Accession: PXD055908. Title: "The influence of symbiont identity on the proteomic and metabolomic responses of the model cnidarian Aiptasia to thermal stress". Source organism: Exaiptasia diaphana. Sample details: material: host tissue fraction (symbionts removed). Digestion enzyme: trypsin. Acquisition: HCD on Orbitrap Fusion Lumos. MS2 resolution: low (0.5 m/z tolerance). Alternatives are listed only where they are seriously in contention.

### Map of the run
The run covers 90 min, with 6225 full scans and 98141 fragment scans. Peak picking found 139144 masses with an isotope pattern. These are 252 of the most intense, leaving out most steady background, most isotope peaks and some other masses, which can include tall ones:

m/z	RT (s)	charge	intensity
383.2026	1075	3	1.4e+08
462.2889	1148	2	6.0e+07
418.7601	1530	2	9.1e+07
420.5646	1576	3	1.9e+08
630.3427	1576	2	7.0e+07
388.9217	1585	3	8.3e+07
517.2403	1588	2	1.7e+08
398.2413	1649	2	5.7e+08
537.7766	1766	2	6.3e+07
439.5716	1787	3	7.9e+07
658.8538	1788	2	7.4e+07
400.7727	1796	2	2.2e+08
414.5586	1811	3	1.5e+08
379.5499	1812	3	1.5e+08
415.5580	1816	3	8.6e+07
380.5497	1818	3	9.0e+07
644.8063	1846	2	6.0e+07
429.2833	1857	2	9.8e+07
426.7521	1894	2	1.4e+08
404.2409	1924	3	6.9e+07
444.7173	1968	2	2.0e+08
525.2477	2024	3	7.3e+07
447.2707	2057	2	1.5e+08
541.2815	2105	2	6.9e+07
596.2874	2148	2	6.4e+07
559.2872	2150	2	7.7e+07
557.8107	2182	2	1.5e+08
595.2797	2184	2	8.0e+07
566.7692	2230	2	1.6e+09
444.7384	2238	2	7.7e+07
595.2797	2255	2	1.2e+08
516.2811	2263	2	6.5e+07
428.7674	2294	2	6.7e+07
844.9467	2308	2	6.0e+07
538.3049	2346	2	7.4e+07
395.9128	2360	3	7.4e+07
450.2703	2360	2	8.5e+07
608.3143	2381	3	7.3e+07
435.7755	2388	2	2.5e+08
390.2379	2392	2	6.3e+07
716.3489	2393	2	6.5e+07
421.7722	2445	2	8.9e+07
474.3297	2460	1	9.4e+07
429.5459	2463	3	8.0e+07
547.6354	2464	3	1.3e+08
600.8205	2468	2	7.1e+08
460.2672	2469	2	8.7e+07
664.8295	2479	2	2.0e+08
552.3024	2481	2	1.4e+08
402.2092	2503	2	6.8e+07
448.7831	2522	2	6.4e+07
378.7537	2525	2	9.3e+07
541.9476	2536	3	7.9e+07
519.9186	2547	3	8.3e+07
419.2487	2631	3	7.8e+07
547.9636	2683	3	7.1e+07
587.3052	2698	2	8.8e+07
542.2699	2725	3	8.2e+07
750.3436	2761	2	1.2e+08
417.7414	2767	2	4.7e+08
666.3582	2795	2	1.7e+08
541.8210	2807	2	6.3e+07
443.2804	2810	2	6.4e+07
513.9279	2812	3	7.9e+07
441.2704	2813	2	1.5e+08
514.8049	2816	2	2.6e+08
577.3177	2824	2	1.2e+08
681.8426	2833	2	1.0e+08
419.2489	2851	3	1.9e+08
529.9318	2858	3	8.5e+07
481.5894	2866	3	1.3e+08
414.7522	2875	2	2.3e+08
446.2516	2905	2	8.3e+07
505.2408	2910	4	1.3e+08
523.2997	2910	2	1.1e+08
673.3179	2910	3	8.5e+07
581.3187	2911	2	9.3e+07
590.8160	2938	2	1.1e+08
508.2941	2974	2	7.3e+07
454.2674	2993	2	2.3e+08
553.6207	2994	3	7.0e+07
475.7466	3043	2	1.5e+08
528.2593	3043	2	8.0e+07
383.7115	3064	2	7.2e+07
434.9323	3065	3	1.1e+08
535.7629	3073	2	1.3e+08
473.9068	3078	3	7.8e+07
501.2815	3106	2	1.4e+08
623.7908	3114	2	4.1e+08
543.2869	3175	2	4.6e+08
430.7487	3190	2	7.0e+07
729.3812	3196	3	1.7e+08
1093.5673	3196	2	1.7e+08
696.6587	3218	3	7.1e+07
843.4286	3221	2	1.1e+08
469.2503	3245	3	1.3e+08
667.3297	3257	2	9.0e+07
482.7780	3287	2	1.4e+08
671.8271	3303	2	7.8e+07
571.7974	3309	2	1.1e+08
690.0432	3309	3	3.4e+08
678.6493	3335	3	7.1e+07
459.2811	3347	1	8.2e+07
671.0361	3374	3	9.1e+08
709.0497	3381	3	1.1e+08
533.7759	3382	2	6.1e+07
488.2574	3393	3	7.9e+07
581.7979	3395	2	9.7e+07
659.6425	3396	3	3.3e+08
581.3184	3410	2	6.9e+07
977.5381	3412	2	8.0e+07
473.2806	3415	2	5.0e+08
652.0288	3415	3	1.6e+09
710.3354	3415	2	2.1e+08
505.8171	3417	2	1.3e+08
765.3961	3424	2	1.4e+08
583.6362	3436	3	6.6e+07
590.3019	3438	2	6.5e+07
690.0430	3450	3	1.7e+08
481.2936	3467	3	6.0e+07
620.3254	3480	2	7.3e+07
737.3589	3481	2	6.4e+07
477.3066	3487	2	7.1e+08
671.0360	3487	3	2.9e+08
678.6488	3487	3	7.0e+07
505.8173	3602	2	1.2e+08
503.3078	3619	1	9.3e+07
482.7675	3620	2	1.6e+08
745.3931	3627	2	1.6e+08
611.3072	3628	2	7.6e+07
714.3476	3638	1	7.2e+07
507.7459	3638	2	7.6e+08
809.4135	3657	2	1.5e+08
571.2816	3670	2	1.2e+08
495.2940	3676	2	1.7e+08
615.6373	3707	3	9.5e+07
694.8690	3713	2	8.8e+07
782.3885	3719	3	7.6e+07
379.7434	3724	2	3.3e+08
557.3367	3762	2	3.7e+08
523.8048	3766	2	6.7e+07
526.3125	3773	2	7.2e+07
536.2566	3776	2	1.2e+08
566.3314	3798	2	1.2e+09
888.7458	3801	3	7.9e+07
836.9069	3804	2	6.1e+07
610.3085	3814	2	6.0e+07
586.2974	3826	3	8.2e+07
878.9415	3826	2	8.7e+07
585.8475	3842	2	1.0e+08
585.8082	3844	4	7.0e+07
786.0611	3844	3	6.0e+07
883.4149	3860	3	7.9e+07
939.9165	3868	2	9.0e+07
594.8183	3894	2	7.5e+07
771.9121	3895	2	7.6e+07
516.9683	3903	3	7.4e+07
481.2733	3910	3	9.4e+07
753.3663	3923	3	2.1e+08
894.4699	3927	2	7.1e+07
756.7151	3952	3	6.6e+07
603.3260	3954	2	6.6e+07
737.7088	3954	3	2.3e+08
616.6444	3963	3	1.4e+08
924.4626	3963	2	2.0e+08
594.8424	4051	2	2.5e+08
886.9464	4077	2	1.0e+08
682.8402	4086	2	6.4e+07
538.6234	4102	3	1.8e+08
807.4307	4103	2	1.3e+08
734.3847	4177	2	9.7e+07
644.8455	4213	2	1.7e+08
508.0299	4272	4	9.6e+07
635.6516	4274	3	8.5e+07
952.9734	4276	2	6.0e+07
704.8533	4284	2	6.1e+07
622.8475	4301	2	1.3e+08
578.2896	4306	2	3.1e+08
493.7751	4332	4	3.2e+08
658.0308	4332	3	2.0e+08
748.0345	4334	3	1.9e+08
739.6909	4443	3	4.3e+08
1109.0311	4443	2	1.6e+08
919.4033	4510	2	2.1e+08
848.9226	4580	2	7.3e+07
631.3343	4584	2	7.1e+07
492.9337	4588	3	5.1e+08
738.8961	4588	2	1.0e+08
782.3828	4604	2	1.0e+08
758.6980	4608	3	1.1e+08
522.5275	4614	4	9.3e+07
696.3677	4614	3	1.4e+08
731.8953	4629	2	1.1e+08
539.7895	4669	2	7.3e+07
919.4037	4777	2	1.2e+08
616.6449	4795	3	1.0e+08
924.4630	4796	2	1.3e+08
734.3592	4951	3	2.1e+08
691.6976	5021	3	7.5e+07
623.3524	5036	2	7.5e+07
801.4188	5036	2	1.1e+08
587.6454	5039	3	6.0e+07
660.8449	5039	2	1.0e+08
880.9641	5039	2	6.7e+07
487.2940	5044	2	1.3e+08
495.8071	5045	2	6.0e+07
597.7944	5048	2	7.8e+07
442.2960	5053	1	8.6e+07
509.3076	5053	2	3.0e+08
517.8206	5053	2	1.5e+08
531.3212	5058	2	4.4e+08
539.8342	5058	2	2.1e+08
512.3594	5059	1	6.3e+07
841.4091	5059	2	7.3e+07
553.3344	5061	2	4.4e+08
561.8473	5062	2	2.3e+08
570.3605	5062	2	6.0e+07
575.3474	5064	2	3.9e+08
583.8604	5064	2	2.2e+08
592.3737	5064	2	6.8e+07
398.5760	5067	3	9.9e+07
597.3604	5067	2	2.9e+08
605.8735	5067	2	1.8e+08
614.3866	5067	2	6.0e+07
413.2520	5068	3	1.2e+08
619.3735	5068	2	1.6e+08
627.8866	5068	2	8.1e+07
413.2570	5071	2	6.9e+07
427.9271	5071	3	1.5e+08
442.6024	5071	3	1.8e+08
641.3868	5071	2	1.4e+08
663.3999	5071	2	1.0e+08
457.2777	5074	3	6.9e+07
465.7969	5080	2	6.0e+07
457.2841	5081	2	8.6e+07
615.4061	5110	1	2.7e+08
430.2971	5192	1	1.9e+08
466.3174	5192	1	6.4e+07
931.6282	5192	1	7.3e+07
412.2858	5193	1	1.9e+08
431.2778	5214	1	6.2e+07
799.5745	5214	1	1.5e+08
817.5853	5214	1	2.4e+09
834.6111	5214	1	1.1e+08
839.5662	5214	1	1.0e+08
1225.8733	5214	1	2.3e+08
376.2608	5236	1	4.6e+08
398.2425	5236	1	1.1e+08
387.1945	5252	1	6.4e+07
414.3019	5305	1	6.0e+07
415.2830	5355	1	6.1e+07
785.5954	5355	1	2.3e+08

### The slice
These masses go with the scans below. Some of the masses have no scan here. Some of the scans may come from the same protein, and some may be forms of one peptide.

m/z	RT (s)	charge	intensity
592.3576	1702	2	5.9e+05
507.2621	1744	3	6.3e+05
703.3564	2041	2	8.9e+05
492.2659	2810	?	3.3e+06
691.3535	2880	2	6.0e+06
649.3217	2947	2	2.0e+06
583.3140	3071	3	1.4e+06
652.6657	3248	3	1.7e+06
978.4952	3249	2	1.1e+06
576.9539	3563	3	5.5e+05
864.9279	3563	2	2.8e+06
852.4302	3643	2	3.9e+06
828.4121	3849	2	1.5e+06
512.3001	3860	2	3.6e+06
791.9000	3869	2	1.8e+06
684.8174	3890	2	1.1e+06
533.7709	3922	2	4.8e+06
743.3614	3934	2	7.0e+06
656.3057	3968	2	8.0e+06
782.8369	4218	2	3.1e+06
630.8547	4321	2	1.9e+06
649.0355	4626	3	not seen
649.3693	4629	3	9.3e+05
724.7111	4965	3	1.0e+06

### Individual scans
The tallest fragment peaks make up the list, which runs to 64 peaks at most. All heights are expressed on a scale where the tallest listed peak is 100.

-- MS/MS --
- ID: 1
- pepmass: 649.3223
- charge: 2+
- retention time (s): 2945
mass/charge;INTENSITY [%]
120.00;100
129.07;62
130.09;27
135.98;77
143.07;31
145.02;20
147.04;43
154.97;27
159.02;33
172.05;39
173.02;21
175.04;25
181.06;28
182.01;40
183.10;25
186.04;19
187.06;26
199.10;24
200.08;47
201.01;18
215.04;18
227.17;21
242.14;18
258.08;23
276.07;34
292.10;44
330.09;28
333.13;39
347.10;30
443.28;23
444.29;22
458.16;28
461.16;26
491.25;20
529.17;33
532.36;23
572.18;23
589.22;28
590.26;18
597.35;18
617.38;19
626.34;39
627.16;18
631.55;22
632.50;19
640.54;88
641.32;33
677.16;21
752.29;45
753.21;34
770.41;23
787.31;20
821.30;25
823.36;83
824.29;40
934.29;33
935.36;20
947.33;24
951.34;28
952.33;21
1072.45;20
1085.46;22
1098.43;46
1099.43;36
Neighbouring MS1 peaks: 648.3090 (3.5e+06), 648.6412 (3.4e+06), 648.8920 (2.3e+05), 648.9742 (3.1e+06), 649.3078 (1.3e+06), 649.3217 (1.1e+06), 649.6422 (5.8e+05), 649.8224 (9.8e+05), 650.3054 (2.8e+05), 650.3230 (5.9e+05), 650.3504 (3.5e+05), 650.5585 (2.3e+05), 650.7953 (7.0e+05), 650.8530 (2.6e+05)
Peptide candidates:
  QAFQAYQQWK, probability 99%
Protein: Endothelin-converting enzyme 1 (A0A913Y2U5)
Fragment assignments:
ion	m/z
F immonium	120.00
y1-18	129.07
Y immonium	135.98
y1	147.04
W immonium	159.02
a2	172.05
b2-18	182.01
b2	200.08
b3-17	330.09
y2	333.13
b3	347.10
b4-17	458.16
y3	461.16
b5-17	529.17
y4-17	572.18
y4	589.22
prec-18^2	640.54
y5	752.29
y6	823.36
y6 isotope	824.29
b8-18	947.33
y7	951.34
y7 isotope	952.33
y8	1098.43
y8 isotope	1099.43

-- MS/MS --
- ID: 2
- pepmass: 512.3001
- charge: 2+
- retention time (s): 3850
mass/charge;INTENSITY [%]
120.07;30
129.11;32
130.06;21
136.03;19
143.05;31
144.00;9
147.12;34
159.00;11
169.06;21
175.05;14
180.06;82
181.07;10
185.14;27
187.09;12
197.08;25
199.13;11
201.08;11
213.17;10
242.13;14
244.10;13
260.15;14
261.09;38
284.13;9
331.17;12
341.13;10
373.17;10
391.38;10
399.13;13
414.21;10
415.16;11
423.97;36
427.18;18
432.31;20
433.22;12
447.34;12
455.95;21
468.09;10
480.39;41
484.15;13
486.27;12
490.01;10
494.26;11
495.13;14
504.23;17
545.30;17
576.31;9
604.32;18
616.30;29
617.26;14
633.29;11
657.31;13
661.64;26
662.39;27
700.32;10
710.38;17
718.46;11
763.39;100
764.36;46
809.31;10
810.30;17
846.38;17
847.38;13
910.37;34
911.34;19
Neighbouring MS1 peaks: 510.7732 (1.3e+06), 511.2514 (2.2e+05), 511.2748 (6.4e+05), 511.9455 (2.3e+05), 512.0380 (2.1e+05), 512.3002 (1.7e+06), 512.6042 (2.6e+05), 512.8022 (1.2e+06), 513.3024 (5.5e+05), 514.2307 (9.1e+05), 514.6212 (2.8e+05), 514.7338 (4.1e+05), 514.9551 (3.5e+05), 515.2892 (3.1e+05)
Peptide candidates:
  IM(ox)FALTAIK, probability 99%
Protein: Small ribosomal subunit protein uS13 (A0A913XA48)
Fragment assignments:
ion	m/z
F immonium	120.07
y1-18	129.11
y1	147.12
y2-18	242.13
y2	260.15
b2	261.09
y3	331.17
y4	432.31
y8^2	455.95
y5	545.30
y6	616.30
y6 isotope	617.26
y7	763.39
y8	910.37
y8 isotope	911.34

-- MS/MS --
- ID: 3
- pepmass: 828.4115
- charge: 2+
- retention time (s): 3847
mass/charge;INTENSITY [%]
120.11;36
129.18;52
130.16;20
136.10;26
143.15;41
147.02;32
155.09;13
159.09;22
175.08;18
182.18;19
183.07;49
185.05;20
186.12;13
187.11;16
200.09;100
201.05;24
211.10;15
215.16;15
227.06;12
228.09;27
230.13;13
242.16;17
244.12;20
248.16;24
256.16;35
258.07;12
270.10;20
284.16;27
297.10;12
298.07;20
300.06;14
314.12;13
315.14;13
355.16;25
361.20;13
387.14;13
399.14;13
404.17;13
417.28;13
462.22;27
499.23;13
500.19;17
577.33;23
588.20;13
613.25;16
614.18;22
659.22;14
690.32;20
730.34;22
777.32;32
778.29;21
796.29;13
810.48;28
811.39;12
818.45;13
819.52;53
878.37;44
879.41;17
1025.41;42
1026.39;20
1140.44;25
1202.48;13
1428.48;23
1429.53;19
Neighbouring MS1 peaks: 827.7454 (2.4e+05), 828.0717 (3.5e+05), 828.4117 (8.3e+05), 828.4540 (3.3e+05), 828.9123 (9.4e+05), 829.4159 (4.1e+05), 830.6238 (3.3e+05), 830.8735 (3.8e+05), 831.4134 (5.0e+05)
Peptide candidates:
  QVSSNDFTSLDTLTK, probability 99%
Protein: threonine--tRNA ligase (A0A913WPH8)
Fragment assignments:
ion	m/z
F immonium	120.11
y1	147.02
a2	200.09
b2-17	211.10
b2	228.09
y2-18	230.13
y2	248.16
b3-18	297.10
b3-17	298.07
b3	315.14
y3	361.20
y4	462.22
b5-17	499.23
y5	577.33
b6-18	613.25
b6-17	614.18
y6	690.32
y7	777.32
prec-18^2	819.52
y8	878.37
y8 isotope	879.41
y9	1025.41
y9 isotope	1026.39
y10	1140.44
y13	1428.48
y13 isotope	1429.53

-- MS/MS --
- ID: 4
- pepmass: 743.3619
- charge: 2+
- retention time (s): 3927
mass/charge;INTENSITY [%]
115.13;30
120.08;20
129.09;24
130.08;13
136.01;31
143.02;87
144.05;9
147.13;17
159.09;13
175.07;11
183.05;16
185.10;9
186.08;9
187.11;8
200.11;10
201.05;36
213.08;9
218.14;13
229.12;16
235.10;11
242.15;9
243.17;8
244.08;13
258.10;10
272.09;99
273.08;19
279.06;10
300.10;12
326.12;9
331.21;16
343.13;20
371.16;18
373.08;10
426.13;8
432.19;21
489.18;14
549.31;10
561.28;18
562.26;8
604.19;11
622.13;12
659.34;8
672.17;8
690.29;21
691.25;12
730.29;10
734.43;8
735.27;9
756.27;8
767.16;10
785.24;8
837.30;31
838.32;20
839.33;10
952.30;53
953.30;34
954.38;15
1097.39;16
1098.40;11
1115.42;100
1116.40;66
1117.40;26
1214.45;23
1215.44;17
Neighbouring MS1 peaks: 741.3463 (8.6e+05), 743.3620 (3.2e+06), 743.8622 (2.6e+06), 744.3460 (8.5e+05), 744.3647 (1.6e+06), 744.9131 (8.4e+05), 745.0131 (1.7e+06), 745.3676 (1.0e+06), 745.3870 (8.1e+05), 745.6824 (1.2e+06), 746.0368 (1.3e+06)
Peptide candidates:
  AAEVYDFEETLAK, probability 99%
Protein: Endothelin-converting enzyme 1 (A0A913Y2U5)
Fragment assignments:
ion	m/z
a2	115.13
F immonium	120.08
y1-18	129.09
Y immonium	136.01
b2	143.02
y1	147.13
y2-18	200.11
y2-17	201.05
y2	218.14
a3	244.08
b3	272.09
y3	331.21
a4	343.13
b4	371.16
y4	432.19
y5	561.28
y5 isotope	562.26
y6	690.29
y6 isotope	691.25
prec-18^2	734.43
y7	837.30
y7 isotope	838.32
y8	952.30
y8 isotope	953.30
y9	1115.42
y9 isotope	1116.40
y10	1214.45
y10 isotope	1215.44

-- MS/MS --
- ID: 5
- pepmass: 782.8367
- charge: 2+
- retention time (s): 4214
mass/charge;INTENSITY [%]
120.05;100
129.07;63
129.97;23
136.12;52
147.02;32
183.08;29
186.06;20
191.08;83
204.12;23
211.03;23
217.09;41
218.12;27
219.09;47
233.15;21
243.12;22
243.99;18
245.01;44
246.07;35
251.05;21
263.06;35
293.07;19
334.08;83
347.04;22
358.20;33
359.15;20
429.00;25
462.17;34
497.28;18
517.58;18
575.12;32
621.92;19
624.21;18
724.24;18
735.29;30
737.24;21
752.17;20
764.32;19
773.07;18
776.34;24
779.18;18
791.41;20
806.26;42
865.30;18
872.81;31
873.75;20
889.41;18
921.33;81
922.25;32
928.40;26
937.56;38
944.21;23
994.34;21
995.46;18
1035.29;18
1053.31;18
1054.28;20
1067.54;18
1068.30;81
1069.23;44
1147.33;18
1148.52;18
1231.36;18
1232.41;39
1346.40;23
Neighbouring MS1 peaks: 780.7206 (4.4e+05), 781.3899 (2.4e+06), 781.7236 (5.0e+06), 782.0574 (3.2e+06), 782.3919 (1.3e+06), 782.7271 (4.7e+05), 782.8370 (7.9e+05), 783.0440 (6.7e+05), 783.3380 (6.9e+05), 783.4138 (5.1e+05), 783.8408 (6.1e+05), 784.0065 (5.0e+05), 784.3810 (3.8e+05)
Peptide candidates:
  AFDYFDAC(cam)IDEAK, probability 99%
Protein: Endothelin-converting enzyme 1 (A0A913Y2U5)
Fragment assignments:
ion	m/z
F immonium	120.05
y1-18	129.07
Y immonium	136.12
y1	147.02
a2	191.08
y2	218.12
b2	219.09
b3	334.08
y3	347.04
y4	462.17
b4	497.28
y5	575.12
y6	735.29
y7	806.26
y8	921.33
y8 isotope	922.25
y9	1068.30
y9 isotope	1069.23
y10	1231.36
y11	1346.40

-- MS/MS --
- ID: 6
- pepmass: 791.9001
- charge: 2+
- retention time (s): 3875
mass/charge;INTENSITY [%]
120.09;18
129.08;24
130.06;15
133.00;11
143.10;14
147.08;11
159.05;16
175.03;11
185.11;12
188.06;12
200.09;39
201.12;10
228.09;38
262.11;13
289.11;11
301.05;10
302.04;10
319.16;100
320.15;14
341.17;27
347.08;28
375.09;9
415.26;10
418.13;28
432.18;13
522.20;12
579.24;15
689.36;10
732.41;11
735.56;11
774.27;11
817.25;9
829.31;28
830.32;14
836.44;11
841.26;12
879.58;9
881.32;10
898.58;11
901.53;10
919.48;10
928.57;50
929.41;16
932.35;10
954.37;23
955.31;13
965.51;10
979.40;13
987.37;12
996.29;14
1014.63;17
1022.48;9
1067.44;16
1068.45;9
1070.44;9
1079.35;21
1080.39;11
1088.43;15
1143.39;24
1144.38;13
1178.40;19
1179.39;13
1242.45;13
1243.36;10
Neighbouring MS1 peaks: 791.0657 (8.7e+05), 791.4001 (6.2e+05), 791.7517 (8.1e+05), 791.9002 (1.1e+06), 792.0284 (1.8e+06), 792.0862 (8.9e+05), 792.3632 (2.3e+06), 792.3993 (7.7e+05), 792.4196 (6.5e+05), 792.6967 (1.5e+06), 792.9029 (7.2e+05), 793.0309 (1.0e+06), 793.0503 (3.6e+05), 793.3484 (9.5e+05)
Peptide candidates:
  NIIVFDQSGLSM(ox)SR, probability 99%
Protein: Endothelin-converting enzyme 1 (A0A913Y2U5)
Fragment assignments:
ion	m/z
F immonium	120.09
y1	175.03
a2	200.09
b2	228.09
y2	262.11
b3	341.17
y8	881.32
y9	996.29
b10-17	1070.44
y10	1143.39
y10 isotope	1144.38
y11	1242.45
y11 isotope	1243.36

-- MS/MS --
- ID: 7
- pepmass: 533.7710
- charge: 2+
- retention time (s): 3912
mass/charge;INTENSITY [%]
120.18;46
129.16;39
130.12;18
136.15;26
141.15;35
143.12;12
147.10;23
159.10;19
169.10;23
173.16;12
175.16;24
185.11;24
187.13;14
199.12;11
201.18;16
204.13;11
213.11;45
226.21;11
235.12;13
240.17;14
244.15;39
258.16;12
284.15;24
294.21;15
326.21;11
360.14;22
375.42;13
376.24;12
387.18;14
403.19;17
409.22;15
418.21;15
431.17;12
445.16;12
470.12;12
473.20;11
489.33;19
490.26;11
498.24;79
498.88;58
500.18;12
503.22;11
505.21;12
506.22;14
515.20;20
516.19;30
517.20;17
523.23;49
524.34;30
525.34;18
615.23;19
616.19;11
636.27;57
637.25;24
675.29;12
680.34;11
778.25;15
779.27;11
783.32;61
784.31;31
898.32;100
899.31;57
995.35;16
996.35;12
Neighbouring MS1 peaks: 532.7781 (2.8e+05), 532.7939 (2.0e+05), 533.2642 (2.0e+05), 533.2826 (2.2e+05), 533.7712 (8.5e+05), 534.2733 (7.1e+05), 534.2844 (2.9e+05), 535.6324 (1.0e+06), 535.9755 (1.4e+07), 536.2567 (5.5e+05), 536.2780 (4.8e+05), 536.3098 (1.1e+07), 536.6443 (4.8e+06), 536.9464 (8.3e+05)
Peptide candidates:
  APDFLNSFR, probability 99%
Protein: EF-hand domain-containing protein (A0A913Y5A9)
Fragment assignments:
ion	m/z
F immonium	120.18
a2	141.15
b2	169.10
y1	175.16
b3	284.15
y3	409.22
b4	431.17
y8^2	498.24
y4-18	505.21
y4-17	506.22
y4	523.23
y5	636.27
y5 isotope	637.25
y6	783.32
y6 isotope	784.31
y7	898.32
y7 isotope	899.31
y8	995.35
y8 isotope	996.35

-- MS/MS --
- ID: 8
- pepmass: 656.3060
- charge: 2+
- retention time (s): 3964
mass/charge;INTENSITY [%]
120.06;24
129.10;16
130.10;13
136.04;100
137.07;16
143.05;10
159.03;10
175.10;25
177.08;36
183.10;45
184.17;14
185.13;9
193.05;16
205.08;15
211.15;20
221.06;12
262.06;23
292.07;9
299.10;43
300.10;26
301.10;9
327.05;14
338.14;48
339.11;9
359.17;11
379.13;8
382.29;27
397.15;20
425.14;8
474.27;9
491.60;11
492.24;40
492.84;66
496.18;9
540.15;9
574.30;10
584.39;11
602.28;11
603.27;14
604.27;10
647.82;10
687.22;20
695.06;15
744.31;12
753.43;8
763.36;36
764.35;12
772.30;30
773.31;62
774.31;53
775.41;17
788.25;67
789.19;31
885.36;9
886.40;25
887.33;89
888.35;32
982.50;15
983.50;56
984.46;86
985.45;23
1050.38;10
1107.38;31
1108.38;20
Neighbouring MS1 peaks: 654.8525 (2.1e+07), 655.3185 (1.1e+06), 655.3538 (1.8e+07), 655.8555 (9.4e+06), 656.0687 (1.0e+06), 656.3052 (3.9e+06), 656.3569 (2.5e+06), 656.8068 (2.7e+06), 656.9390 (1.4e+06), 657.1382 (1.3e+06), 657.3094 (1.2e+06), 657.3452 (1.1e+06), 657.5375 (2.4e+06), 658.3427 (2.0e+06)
Peptide candidates:
  GFGYVTFSDYR, probability 99%
Protein: RRM domain-containing protein (A0A913Y9J9)
Fragment assignments:
ion	m/z
F immonium	120.06
Y immonium	136.04
y1	175.10
a2	177.08
b2	205.08
b3	262.06
y2	338.14
a4	397.15
b4	425.14
a5	496.18
y4	540.15
y5	687.22
a7	744.31
b7	772.30
y6	788.25
y6 isotope	789.19
y7	887.33
y7 isotope	888.35
y8	1050.38
y9	1107.38
y9 isotope	1108.38

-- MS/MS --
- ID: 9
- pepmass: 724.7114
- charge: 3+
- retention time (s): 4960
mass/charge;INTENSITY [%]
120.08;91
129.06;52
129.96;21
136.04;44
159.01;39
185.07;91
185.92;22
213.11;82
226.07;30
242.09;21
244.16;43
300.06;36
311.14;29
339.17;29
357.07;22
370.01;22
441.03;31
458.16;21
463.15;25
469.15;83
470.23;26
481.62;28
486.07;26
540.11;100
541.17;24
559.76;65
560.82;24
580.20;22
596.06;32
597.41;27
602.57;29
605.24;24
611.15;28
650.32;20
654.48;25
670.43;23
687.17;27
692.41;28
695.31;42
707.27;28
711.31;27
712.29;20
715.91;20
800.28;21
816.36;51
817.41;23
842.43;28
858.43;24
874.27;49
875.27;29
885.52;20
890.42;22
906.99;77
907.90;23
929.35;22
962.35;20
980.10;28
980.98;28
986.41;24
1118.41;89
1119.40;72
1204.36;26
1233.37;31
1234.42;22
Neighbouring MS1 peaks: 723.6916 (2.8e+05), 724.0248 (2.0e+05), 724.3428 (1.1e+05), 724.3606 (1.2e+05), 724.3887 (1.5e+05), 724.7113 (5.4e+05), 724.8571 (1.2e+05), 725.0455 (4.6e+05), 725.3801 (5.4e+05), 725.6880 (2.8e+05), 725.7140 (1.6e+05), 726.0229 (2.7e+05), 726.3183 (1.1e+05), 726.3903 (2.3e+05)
Peptide candidates:
  IVFPAGILQDPFYDQSHPK, probability 99%
Protein: Endothelin-converting enzyme 1 (A0A913Y2U5)
Fragment assignments:
ion	m/z
F immonium	120.08
y1-18	129.06
Y immonium	136.04
a2	185.07
b2	213.11
y2-18	226.07
y2	244.16
y9^2	559.76
y5	596.06
y16^3	605.24
b12^2	650.32
y18^3	687.17
y6	711.31
y15^2	858.43
y7	874.27
y7 isotope	875.27
y16^2	906.99
y17^2	980.98
y9	1118.41
y9 isotope	1119.40
y10	1233.37
y10 isotope	1234.42

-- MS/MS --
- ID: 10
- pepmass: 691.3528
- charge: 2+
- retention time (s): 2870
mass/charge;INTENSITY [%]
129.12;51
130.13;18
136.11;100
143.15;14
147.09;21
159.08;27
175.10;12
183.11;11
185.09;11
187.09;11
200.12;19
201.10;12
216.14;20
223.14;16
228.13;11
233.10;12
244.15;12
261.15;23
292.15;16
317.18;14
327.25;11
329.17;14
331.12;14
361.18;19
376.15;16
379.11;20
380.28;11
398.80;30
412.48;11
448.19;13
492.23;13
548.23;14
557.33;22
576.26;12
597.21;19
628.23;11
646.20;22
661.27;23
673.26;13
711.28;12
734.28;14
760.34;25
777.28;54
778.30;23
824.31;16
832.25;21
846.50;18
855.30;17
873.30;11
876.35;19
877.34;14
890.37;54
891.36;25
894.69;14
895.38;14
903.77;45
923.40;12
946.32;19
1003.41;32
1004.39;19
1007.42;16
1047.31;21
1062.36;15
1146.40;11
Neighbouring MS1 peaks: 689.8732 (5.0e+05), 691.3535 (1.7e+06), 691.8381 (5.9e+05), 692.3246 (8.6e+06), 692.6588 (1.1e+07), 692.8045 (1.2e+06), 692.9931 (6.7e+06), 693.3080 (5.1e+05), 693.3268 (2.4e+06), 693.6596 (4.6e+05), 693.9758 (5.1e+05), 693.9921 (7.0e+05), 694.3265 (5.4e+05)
Peptide candidates:
  YSQLLSNSLDNK, probability 99%
Protein: Small ribosomal subunit protein uS13 (A0A913XA48)
Fragment assignments:
ion	m/z
y1-18	129.12
y1	147.09
a2	223.14
b2-18	233.10
y2	261.15
b3-18	361.18
y3	376.15
b3	379.11
b4	492.23
y5	576.26
y6-17	673.26
y7	777.28
y7 isotope	778.30
b8-17	876.35
y8	890.37
y8 isotope	891.36
y9	1003.41
y9 isotope	1004.39

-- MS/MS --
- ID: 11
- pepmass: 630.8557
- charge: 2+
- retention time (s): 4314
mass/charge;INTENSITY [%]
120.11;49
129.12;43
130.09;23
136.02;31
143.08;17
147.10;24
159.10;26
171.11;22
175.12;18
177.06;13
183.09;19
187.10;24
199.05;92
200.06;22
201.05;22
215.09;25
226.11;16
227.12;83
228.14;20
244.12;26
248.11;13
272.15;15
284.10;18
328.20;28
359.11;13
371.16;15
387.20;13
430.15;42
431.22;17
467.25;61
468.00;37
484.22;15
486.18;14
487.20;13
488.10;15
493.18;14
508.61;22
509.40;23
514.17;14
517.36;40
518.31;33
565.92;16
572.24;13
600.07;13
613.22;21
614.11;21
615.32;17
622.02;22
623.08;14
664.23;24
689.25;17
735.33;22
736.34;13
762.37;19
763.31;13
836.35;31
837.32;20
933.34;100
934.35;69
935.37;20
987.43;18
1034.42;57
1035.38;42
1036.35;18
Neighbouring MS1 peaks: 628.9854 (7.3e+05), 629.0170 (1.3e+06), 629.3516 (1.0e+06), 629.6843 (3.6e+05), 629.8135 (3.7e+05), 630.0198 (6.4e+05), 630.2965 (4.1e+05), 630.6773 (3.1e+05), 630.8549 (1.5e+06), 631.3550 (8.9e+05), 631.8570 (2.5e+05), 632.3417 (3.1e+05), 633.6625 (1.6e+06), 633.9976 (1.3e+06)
Peptide candidates:
  ILTPTAFSPWK, probability 99%
Protein: NIPSNAP domain-containing protein (A0A913XVK4)
Fragment assignments:
ion	m/z
F immonium	120.11
y1-18	129.12
y1	147.10
W immonium	159.10
a2	199.05
b2	227.12
b3	328.20
y3	430.15
y3 isotope	431.22
y8^2	467.25
prec-18^2	622.02
y5	664.23
y6	735.33
y6 isotope	736.34
y7	836.35
y7 isotope	837.32
y8	933.34
y8 isotope	934.35
y9	1034.42
y9 isotope	1035.38

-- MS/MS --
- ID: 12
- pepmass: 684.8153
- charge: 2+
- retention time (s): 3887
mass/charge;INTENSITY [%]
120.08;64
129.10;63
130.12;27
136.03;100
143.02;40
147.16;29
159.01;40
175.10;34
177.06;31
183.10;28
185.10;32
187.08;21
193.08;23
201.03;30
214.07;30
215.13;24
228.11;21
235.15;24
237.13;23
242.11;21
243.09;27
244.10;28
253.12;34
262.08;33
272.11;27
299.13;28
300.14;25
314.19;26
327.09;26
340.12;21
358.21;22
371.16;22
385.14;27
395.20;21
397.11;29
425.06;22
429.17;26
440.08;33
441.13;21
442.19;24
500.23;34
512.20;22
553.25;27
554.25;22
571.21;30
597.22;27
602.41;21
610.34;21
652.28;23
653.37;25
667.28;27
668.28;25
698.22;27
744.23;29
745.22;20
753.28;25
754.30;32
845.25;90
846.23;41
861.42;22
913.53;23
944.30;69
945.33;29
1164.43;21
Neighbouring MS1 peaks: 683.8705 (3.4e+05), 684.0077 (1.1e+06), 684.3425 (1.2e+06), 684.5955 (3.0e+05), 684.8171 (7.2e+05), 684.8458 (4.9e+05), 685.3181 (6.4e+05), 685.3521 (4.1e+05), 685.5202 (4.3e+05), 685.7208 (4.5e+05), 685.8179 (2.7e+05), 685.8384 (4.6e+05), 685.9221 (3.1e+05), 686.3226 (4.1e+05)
Peptide candidates:
  GFGYVTFSD(cam)YR, probability 50%
  none of these, probability 50%
Protein: RRM domain-containing protein (A0A913Y9J9), if the peptide is right
Fragment assignments:
ion	m/z
F immonium	120.08
Y immonium	136.03
y1	175.10
a2	177.06
b2-18	187.08
b3-18	244.10
b3	262.08
a4	397.11
b4	425.06
y4	597.22
y5	744.23
b7-18	754.30
y6	845.25
y6 isotope	846.23
y7	944.30
y7 isotope	945.33
y9	1164.43

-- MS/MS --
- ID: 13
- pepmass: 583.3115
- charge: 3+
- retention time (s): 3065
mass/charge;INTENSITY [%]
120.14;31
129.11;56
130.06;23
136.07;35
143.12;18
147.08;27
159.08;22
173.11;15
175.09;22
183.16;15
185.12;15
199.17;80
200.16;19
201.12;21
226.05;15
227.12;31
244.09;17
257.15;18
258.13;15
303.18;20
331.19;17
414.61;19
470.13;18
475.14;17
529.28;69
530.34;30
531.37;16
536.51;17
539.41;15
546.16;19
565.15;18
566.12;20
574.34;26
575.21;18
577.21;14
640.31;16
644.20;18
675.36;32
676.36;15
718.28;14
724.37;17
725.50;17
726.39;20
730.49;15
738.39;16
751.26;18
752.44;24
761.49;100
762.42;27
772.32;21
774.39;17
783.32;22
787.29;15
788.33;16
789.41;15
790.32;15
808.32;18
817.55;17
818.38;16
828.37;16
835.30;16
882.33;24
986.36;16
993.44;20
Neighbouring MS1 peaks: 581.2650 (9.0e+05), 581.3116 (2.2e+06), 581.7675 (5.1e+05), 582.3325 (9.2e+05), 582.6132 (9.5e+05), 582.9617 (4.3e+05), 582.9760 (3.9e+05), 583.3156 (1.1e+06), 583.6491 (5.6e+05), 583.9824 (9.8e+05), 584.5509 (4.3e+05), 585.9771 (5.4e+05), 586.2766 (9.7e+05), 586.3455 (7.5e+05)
Peptide candidates:
  LIATAYETLKDPEQR, probability 99%
Protein: J domain-containing protein (A0A913WTT3)
Fragment assignments:
ion	m/z
Y immonium	136.07
y1	175.09
a2	199.17
b2	227.12
y2	303.18
y4	529.28
y4 isotope	530.34
y10^2	640.31
y5	644.20
y11^2	675.36
y13^2	761.49
y6	772.32

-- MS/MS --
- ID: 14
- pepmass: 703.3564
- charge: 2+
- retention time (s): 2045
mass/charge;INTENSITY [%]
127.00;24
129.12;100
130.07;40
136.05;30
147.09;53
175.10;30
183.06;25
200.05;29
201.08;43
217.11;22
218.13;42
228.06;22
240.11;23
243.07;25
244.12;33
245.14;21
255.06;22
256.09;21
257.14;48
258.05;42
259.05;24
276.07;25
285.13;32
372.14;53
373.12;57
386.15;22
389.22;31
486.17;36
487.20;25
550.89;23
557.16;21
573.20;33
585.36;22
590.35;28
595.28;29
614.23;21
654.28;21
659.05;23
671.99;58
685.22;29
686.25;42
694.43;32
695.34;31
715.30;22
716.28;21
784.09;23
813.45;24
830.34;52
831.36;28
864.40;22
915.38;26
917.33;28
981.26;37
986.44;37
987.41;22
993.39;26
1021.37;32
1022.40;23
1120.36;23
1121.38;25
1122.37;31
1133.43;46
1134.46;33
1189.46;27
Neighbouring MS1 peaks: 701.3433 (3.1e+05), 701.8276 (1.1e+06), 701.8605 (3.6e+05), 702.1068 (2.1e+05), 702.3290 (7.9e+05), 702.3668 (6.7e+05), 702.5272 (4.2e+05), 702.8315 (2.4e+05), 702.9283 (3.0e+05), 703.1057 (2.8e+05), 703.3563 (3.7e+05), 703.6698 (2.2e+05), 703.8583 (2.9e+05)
Peptide candidates:
  LSNENM(ox)QALIEK, probability 90%
Protein: EF-hand domain-containing protein (A0A913Y5A9)
Fragment assignments:
ion	m/z
y1-18	129.12
y1	147.09
b2-18	183.06
b2	201.08
y2	276.07
y3	389.22
y5	573.20
prec-18^2	694.43

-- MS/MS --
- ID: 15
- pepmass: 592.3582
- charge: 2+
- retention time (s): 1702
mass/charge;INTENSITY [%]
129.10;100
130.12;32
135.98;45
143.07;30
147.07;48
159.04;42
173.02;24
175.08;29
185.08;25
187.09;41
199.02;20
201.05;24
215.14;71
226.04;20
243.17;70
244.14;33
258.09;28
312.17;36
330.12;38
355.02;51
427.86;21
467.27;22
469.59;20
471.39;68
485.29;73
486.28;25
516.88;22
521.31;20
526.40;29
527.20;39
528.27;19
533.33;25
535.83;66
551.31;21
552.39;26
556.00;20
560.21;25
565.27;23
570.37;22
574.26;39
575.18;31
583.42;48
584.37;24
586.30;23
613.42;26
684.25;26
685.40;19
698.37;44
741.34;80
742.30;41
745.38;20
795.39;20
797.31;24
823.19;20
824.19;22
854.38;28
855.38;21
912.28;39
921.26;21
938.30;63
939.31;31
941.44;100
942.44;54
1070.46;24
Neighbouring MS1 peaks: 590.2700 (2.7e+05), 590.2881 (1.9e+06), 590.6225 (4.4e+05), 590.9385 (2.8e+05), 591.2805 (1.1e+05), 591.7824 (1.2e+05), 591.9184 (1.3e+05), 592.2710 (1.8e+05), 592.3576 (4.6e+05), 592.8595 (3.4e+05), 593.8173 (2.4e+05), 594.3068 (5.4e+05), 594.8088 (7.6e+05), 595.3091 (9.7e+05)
Peptide candidates:
  IESLGAKPLQK, probability 99%
Protein: Endothelin-converting enzyme 1 (A0A913Y2U5)
Fragment assignments:
ion	m/z
y1-18	129.10
y1	147.07
a2	215.14
b2	243.17
y2-17	258.09
b3-18	312.17
b3	330.12
y8^2	427.86
y4-18	467.27
y9^2	471.39
y4	485.29
y4 isotope	486.28
y10^2	535.83
prec-18^2	583.42
y5	613.42
y6	684.25
y7	741.34
y7 isotope	742.30
y8	854.38
y9	941.44
y9 isotope	942.44
y10	1070.46

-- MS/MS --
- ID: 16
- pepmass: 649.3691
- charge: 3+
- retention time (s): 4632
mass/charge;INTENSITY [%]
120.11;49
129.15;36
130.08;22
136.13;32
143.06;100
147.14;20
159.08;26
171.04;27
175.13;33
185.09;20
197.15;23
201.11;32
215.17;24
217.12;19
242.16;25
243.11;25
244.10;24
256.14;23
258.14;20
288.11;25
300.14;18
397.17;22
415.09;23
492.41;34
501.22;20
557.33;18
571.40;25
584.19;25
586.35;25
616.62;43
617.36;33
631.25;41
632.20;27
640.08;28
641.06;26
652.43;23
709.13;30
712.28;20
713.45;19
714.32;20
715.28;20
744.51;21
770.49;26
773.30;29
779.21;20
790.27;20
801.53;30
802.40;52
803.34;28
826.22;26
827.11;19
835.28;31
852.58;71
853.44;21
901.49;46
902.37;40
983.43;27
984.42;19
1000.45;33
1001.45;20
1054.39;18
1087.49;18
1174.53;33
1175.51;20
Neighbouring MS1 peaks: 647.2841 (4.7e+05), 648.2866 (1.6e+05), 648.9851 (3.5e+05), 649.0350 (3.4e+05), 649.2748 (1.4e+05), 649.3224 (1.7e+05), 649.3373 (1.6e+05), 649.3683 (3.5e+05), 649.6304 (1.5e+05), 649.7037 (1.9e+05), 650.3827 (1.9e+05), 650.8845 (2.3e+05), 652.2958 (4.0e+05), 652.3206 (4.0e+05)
Peptide candidates:
  AAVTDALESSVVSVDLLKK as its M+1 isotope, probability 99%
Protein: RRM domain-containing protein (A0A913Y9J9)
Fragment assignments:
ion	m/z
b2	143.06
y1	147.14
b3	242.16
y2-17	258.14
y5	616.62
y12^2	652.43
y13^2	709.13
y6	715.28
y14^2	744.51
b16-18^2	770.49
b16^2	779.21
y7	802.40
y7 isotope	803.34
y16^2	852.58
y8	901.49
y9	1000.45
y9 isotope	1001.45
y10	1087.49
y11	1174.53
y11 isotope	1175.51

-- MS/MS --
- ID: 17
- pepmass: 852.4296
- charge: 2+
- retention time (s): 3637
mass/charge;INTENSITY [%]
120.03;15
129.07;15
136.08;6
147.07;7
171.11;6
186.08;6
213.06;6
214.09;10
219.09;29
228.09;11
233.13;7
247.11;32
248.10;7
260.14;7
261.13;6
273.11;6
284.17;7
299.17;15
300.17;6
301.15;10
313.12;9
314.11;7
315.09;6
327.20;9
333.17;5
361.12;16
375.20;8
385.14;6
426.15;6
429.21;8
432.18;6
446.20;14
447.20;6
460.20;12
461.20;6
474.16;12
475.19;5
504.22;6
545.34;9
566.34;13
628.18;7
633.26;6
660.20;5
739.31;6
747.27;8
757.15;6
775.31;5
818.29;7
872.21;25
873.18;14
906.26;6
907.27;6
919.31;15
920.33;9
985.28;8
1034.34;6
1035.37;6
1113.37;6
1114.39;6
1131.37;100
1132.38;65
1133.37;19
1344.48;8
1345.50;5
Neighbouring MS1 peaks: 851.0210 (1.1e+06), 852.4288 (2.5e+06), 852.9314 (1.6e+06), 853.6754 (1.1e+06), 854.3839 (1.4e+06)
Peptide candidates:
  VFIGGVPDTANEEDIK, probability 99%
Protein: RRM domain-containing protein (A0A913Y9J9)
Fragment assignments:
ion	m/z
F immonium	120.03
y1-18	129.07
y1	147.07
a2	219.09
b2	247.11
y2	260.14
y3	375.20
a5	446.20
y8^2	460.20
b5	474.16
b5 isotope	475.19
y4	504.22
a6	545.34
y10^2	566.34
y5	633.26
y6	747.27
y7	818.29
y8	919.31
y8 isotope	920.33
y9	1034.34
y10-18	1113.37
y10-17	1114.39
y10	1131.37
y10 isotope	1132.38
y13	1344.48
y13 isotope	1345.50

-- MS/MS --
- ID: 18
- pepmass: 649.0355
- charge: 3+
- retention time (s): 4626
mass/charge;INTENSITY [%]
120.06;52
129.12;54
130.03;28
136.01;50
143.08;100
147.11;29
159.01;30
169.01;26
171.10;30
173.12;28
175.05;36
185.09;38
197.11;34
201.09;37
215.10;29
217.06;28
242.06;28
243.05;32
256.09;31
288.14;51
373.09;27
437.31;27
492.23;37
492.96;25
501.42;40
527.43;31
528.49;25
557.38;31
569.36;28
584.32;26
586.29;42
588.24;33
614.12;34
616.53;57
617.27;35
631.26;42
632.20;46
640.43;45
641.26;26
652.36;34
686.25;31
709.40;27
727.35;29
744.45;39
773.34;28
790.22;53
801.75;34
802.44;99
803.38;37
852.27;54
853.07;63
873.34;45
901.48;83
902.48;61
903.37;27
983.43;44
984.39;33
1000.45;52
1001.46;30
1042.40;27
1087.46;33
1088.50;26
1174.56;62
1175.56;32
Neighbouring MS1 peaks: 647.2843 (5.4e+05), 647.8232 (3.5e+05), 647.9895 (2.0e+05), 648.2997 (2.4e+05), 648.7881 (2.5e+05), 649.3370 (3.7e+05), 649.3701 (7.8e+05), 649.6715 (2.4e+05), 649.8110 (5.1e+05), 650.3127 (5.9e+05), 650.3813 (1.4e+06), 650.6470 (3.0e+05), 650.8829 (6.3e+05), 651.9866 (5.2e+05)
Peptide candidates:
  AAVTDALESSVVSVDLLKK, probability 99%
Protein: RRM domain-containing protein (A0A913Y9J9)
Fragment assignments:
ion	m/z
y1-18	129.12
b2	143.08
y1	147.11
b3	242.06
y4	501.42
y11^2	588.24
y5	616.53
y12^2	652.36
y13^2	709.40
y14^2	744.45
y15^2	801.75
y7	802.44
y7 isotope	803.38
y16^2	852.27
y8	901.48
y8 isotope	902.48
y9	1000.45
y9 isotope	1001.46
y10	1087.46
y10 isotope	1088.50
y11	1174.56
y11 isotope	1175.56

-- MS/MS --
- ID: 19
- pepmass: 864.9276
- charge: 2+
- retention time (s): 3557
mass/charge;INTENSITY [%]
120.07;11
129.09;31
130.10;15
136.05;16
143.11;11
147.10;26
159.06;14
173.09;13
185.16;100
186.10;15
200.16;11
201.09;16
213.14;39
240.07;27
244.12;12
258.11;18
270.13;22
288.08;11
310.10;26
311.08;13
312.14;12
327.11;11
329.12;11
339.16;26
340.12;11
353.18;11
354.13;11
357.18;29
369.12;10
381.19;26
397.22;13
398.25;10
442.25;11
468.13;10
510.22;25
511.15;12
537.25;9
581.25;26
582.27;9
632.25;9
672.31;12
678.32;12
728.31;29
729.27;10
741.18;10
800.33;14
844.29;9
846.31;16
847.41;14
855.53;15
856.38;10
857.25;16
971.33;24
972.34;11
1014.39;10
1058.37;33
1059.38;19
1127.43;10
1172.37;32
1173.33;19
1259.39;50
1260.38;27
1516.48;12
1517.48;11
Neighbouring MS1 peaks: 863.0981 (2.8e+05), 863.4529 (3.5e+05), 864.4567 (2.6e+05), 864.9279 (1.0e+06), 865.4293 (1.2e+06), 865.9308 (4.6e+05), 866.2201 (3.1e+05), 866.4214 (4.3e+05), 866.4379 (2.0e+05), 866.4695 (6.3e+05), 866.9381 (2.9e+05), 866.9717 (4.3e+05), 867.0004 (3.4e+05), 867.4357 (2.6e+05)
Peptide candidates:
  VIGSLSNSNEFAEAYK, probability 99%
Protein: Endothelin-converting enzyme 1 (A0A913Y2U5)
Fragment assignments:
ion	m/z
F immonium	120.07
y1-18	129.09
Y immonium	136.05
y1	147.10
a2	185.16
b2	213.14
b3	270.13
y2	310.10
a4	329.12
b4-18	339.16
b4	357.18
y3	381.19
a5	442.25
y4	510.22
y5	581.25
y5 isotope	582.27
y6	728.31
y6 isotope	729.27
y7	857.25
y8	971.33
y8 isotope	972.34
y9	1058.37
y9 isotope	1059.38
y10	1172.37
y10 isotope	1173.33
y11	1259.39
y11 isotope	1260.38

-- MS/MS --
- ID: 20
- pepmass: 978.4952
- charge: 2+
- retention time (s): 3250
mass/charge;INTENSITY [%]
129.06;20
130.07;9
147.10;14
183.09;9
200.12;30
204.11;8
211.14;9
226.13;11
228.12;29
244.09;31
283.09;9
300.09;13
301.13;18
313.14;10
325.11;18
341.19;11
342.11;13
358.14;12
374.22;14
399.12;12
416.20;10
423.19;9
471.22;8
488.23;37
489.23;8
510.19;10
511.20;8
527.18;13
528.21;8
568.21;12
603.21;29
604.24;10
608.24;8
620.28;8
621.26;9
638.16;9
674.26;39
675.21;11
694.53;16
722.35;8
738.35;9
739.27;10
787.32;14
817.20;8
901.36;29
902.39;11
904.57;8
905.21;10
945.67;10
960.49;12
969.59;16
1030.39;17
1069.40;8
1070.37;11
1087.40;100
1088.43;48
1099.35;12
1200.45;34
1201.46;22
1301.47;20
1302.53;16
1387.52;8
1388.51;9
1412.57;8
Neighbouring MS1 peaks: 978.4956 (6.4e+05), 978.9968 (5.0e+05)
Peptide candidates:
  NLNGQQTLGENIADNGGIK, probability 99%
Protein: Endothelin-converting enzyme 1 (A0A913Y2U5)
Fragment assignments:
ion	m/z
y1-18	129.06
y1	147.10
a2	200.12
b2	228.12
y3-17	300.09
b3-17	325.11
b3	342.11
y4	374.22
b4	399.12
y5-17	471.22
y5	488.23
y5 isotope	489.23
b5-17	510.19
b5	527.18
y6	603.21
y6 isotope	604.24
b6-17	638.16
y7	674.26
y7 isotope	675.21
b7-18	738.35
b7-17	739.27
y8	787.32
y9	901.36
y9 isotope	902.39
prec-18^2	969.59
y10	1030.39
y11-18	1069.40
y11	1087.40
y11 isotope	1088.43
y12	1200.45
y12 isotope	1201.46
y13	1301.47
y13 isotope	1302.53
y14-17	1412.57

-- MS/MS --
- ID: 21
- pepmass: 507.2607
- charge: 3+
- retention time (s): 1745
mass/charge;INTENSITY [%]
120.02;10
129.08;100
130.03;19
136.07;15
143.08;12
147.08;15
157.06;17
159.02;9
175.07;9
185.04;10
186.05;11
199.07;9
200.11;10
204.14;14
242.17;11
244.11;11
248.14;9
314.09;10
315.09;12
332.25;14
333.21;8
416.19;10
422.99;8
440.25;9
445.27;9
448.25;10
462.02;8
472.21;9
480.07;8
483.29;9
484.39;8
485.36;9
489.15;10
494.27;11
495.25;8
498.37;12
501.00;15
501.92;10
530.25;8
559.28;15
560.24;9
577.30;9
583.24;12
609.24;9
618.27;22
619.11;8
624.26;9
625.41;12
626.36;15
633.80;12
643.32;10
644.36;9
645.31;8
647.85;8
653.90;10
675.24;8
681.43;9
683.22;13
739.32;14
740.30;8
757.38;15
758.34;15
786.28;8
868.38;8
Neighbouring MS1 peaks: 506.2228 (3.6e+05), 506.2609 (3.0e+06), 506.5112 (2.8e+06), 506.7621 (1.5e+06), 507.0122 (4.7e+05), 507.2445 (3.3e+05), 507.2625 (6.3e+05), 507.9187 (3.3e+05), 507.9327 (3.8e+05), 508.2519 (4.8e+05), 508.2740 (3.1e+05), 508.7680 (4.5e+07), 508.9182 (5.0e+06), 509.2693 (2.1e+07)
Peptide candidates:
  DAEEALKHARHDK, probability 45%
  SQVTDSQTNSALLR, probability 5%
  none of these, probability 50%
Protein: AAA+ ATPase domain-containing protein (A0A913YHG8), if the peptide is right
Fragment assignments, taking the likeliest candidate:
ion	m/z
y1-18	129.08
y1	147.08
y2-18	244.11
b6^2	315.09
b4 or y11^3	445.27
b9^2	483.29
y5	626.36
b7	757.38

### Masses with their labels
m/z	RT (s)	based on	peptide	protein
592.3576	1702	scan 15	IESLGAKPLQK	Endothelin-converting enzyme 1 (A0A913Y2U5)
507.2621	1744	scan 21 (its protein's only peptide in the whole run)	DAEEALKHARHDK (only a guess)	AAA+ ATPase domain-containing protein (A0A913YHG8), if the peptide is right (rests on one peptide)
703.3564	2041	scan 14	LSNENM(ox)QALIEK	EF-hand domain-containing protein (A0A913Y5A9)
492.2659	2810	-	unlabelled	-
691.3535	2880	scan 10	YSQLLSNSLDNK	Small ribosomal subunit protein uS13 (A0A913XA48)
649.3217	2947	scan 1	QAFQAYQQWK	Endothelin-converting enzyme 1 (A0A913Y2U5)
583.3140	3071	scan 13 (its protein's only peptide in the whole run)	LIATAYETLKDPEQR	J domain-containing protein (A0A913WTT3) (rests on one peptide)
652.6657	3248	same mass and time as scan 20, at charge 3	NLNGQQTLGENIADNGGIK	Endothelin-converting enzyme 1 (A0A913Y2U5)
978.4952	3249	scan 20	NLNGQQTLGENIADNGGIK	Endothelin-converting enzyme 1 (A0A913Y2U5)
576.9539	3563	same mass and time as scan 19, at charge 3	VIGSLSNSNEFAEAYK	Endothelin-converting enzyme 1 (A0A913Y2U5)
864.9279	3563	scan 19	VIGSLSNSNEFAEAYK	Endothelin-converting enzyme 1 (A0A913Y2U5)
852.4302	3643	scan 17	VFIGGVPDTANEEDIK	RRM domain-containing protein (A0A913Y9J9)
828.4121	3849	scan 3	QVSSNDFTSLDTLTK	threonine--tRNA ligase (A0A913WPH8)
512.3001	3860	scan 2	IM(ox)FALTAIK	Small ribosomal subunit protein uS13 (A0A913XA48)
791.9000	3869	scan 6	NIIVFDQSGLSM(ox)SR	Endothelin-converting enzyme 1 (A0A913Y2U5)
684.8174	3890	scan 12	GFGYVTFSD(cam)YR (only a guess)	RRM domain-containing protein (A0A913Y9J9), if the peptide is right
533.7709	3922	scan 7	APDFLNSFR	EF-hand domain-containing protein (A0A913Y5A9)
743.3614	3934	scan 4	AAEVYDFEETLAK	Endothelin-converting enzyme 1 (A0A913Y2U5)
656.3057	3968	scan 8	GFGYVTFSDYR	RRM domain-containing protein (A0A913Y9J9)
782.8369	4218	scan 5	AFDYFDAC(cam)IDEAK	Endothelin-converting enzyme 1 (A0A913Y2U5)
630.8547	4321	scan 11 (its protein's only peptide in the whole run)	ILTPTAFSPWK	NIPSNAP domain-containing protein (A0A913XVK4) (rests on one peptide)
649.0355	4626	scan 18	AAVTDALESSVVSVDLLKK	RRM domain-containing protein (A0A913Y9J9)
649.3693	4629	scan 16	AAVTDALESSVVSVDLLKK as its M+1 isotope	RRM domain-containing protein (A0A913Y9J9)
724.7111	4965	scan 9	IVFPAGILQDPFYDQSHPK	Endothelin-converting enzyme 1 (A0A913Y2U5)

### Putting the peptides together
- Scans 1, 4, 5, 6, 9, 15, 19 and 20: 8 peptides of Endothelin-converting enzyme 1 (A0A913Y2U5). These scans cover residues 174-197, 250-263, 300-312, 574-592, 656-684 and 737-752 of its 768 residues.
- Scans 2 and 10: 2 peptides of Small ribosomal subunit protein uS13 (A0A913XA48). These scans cover residues 26-34 and 95-106 of its 154 residues.
- Scans 7 and 14: 2 peptides of EF-hand domain-containing protein (A0A913Y5A9). These scans cover residues 138-149 and 174-182 of its 185 residues.
- Scans 8, 16, 17 and 18: 3 peptides of RRM domain-containing protein (A0A913Y9J9). These scans cover residues 53-63 and 107-141 of its 298 residues. Scan 12 may belong here too.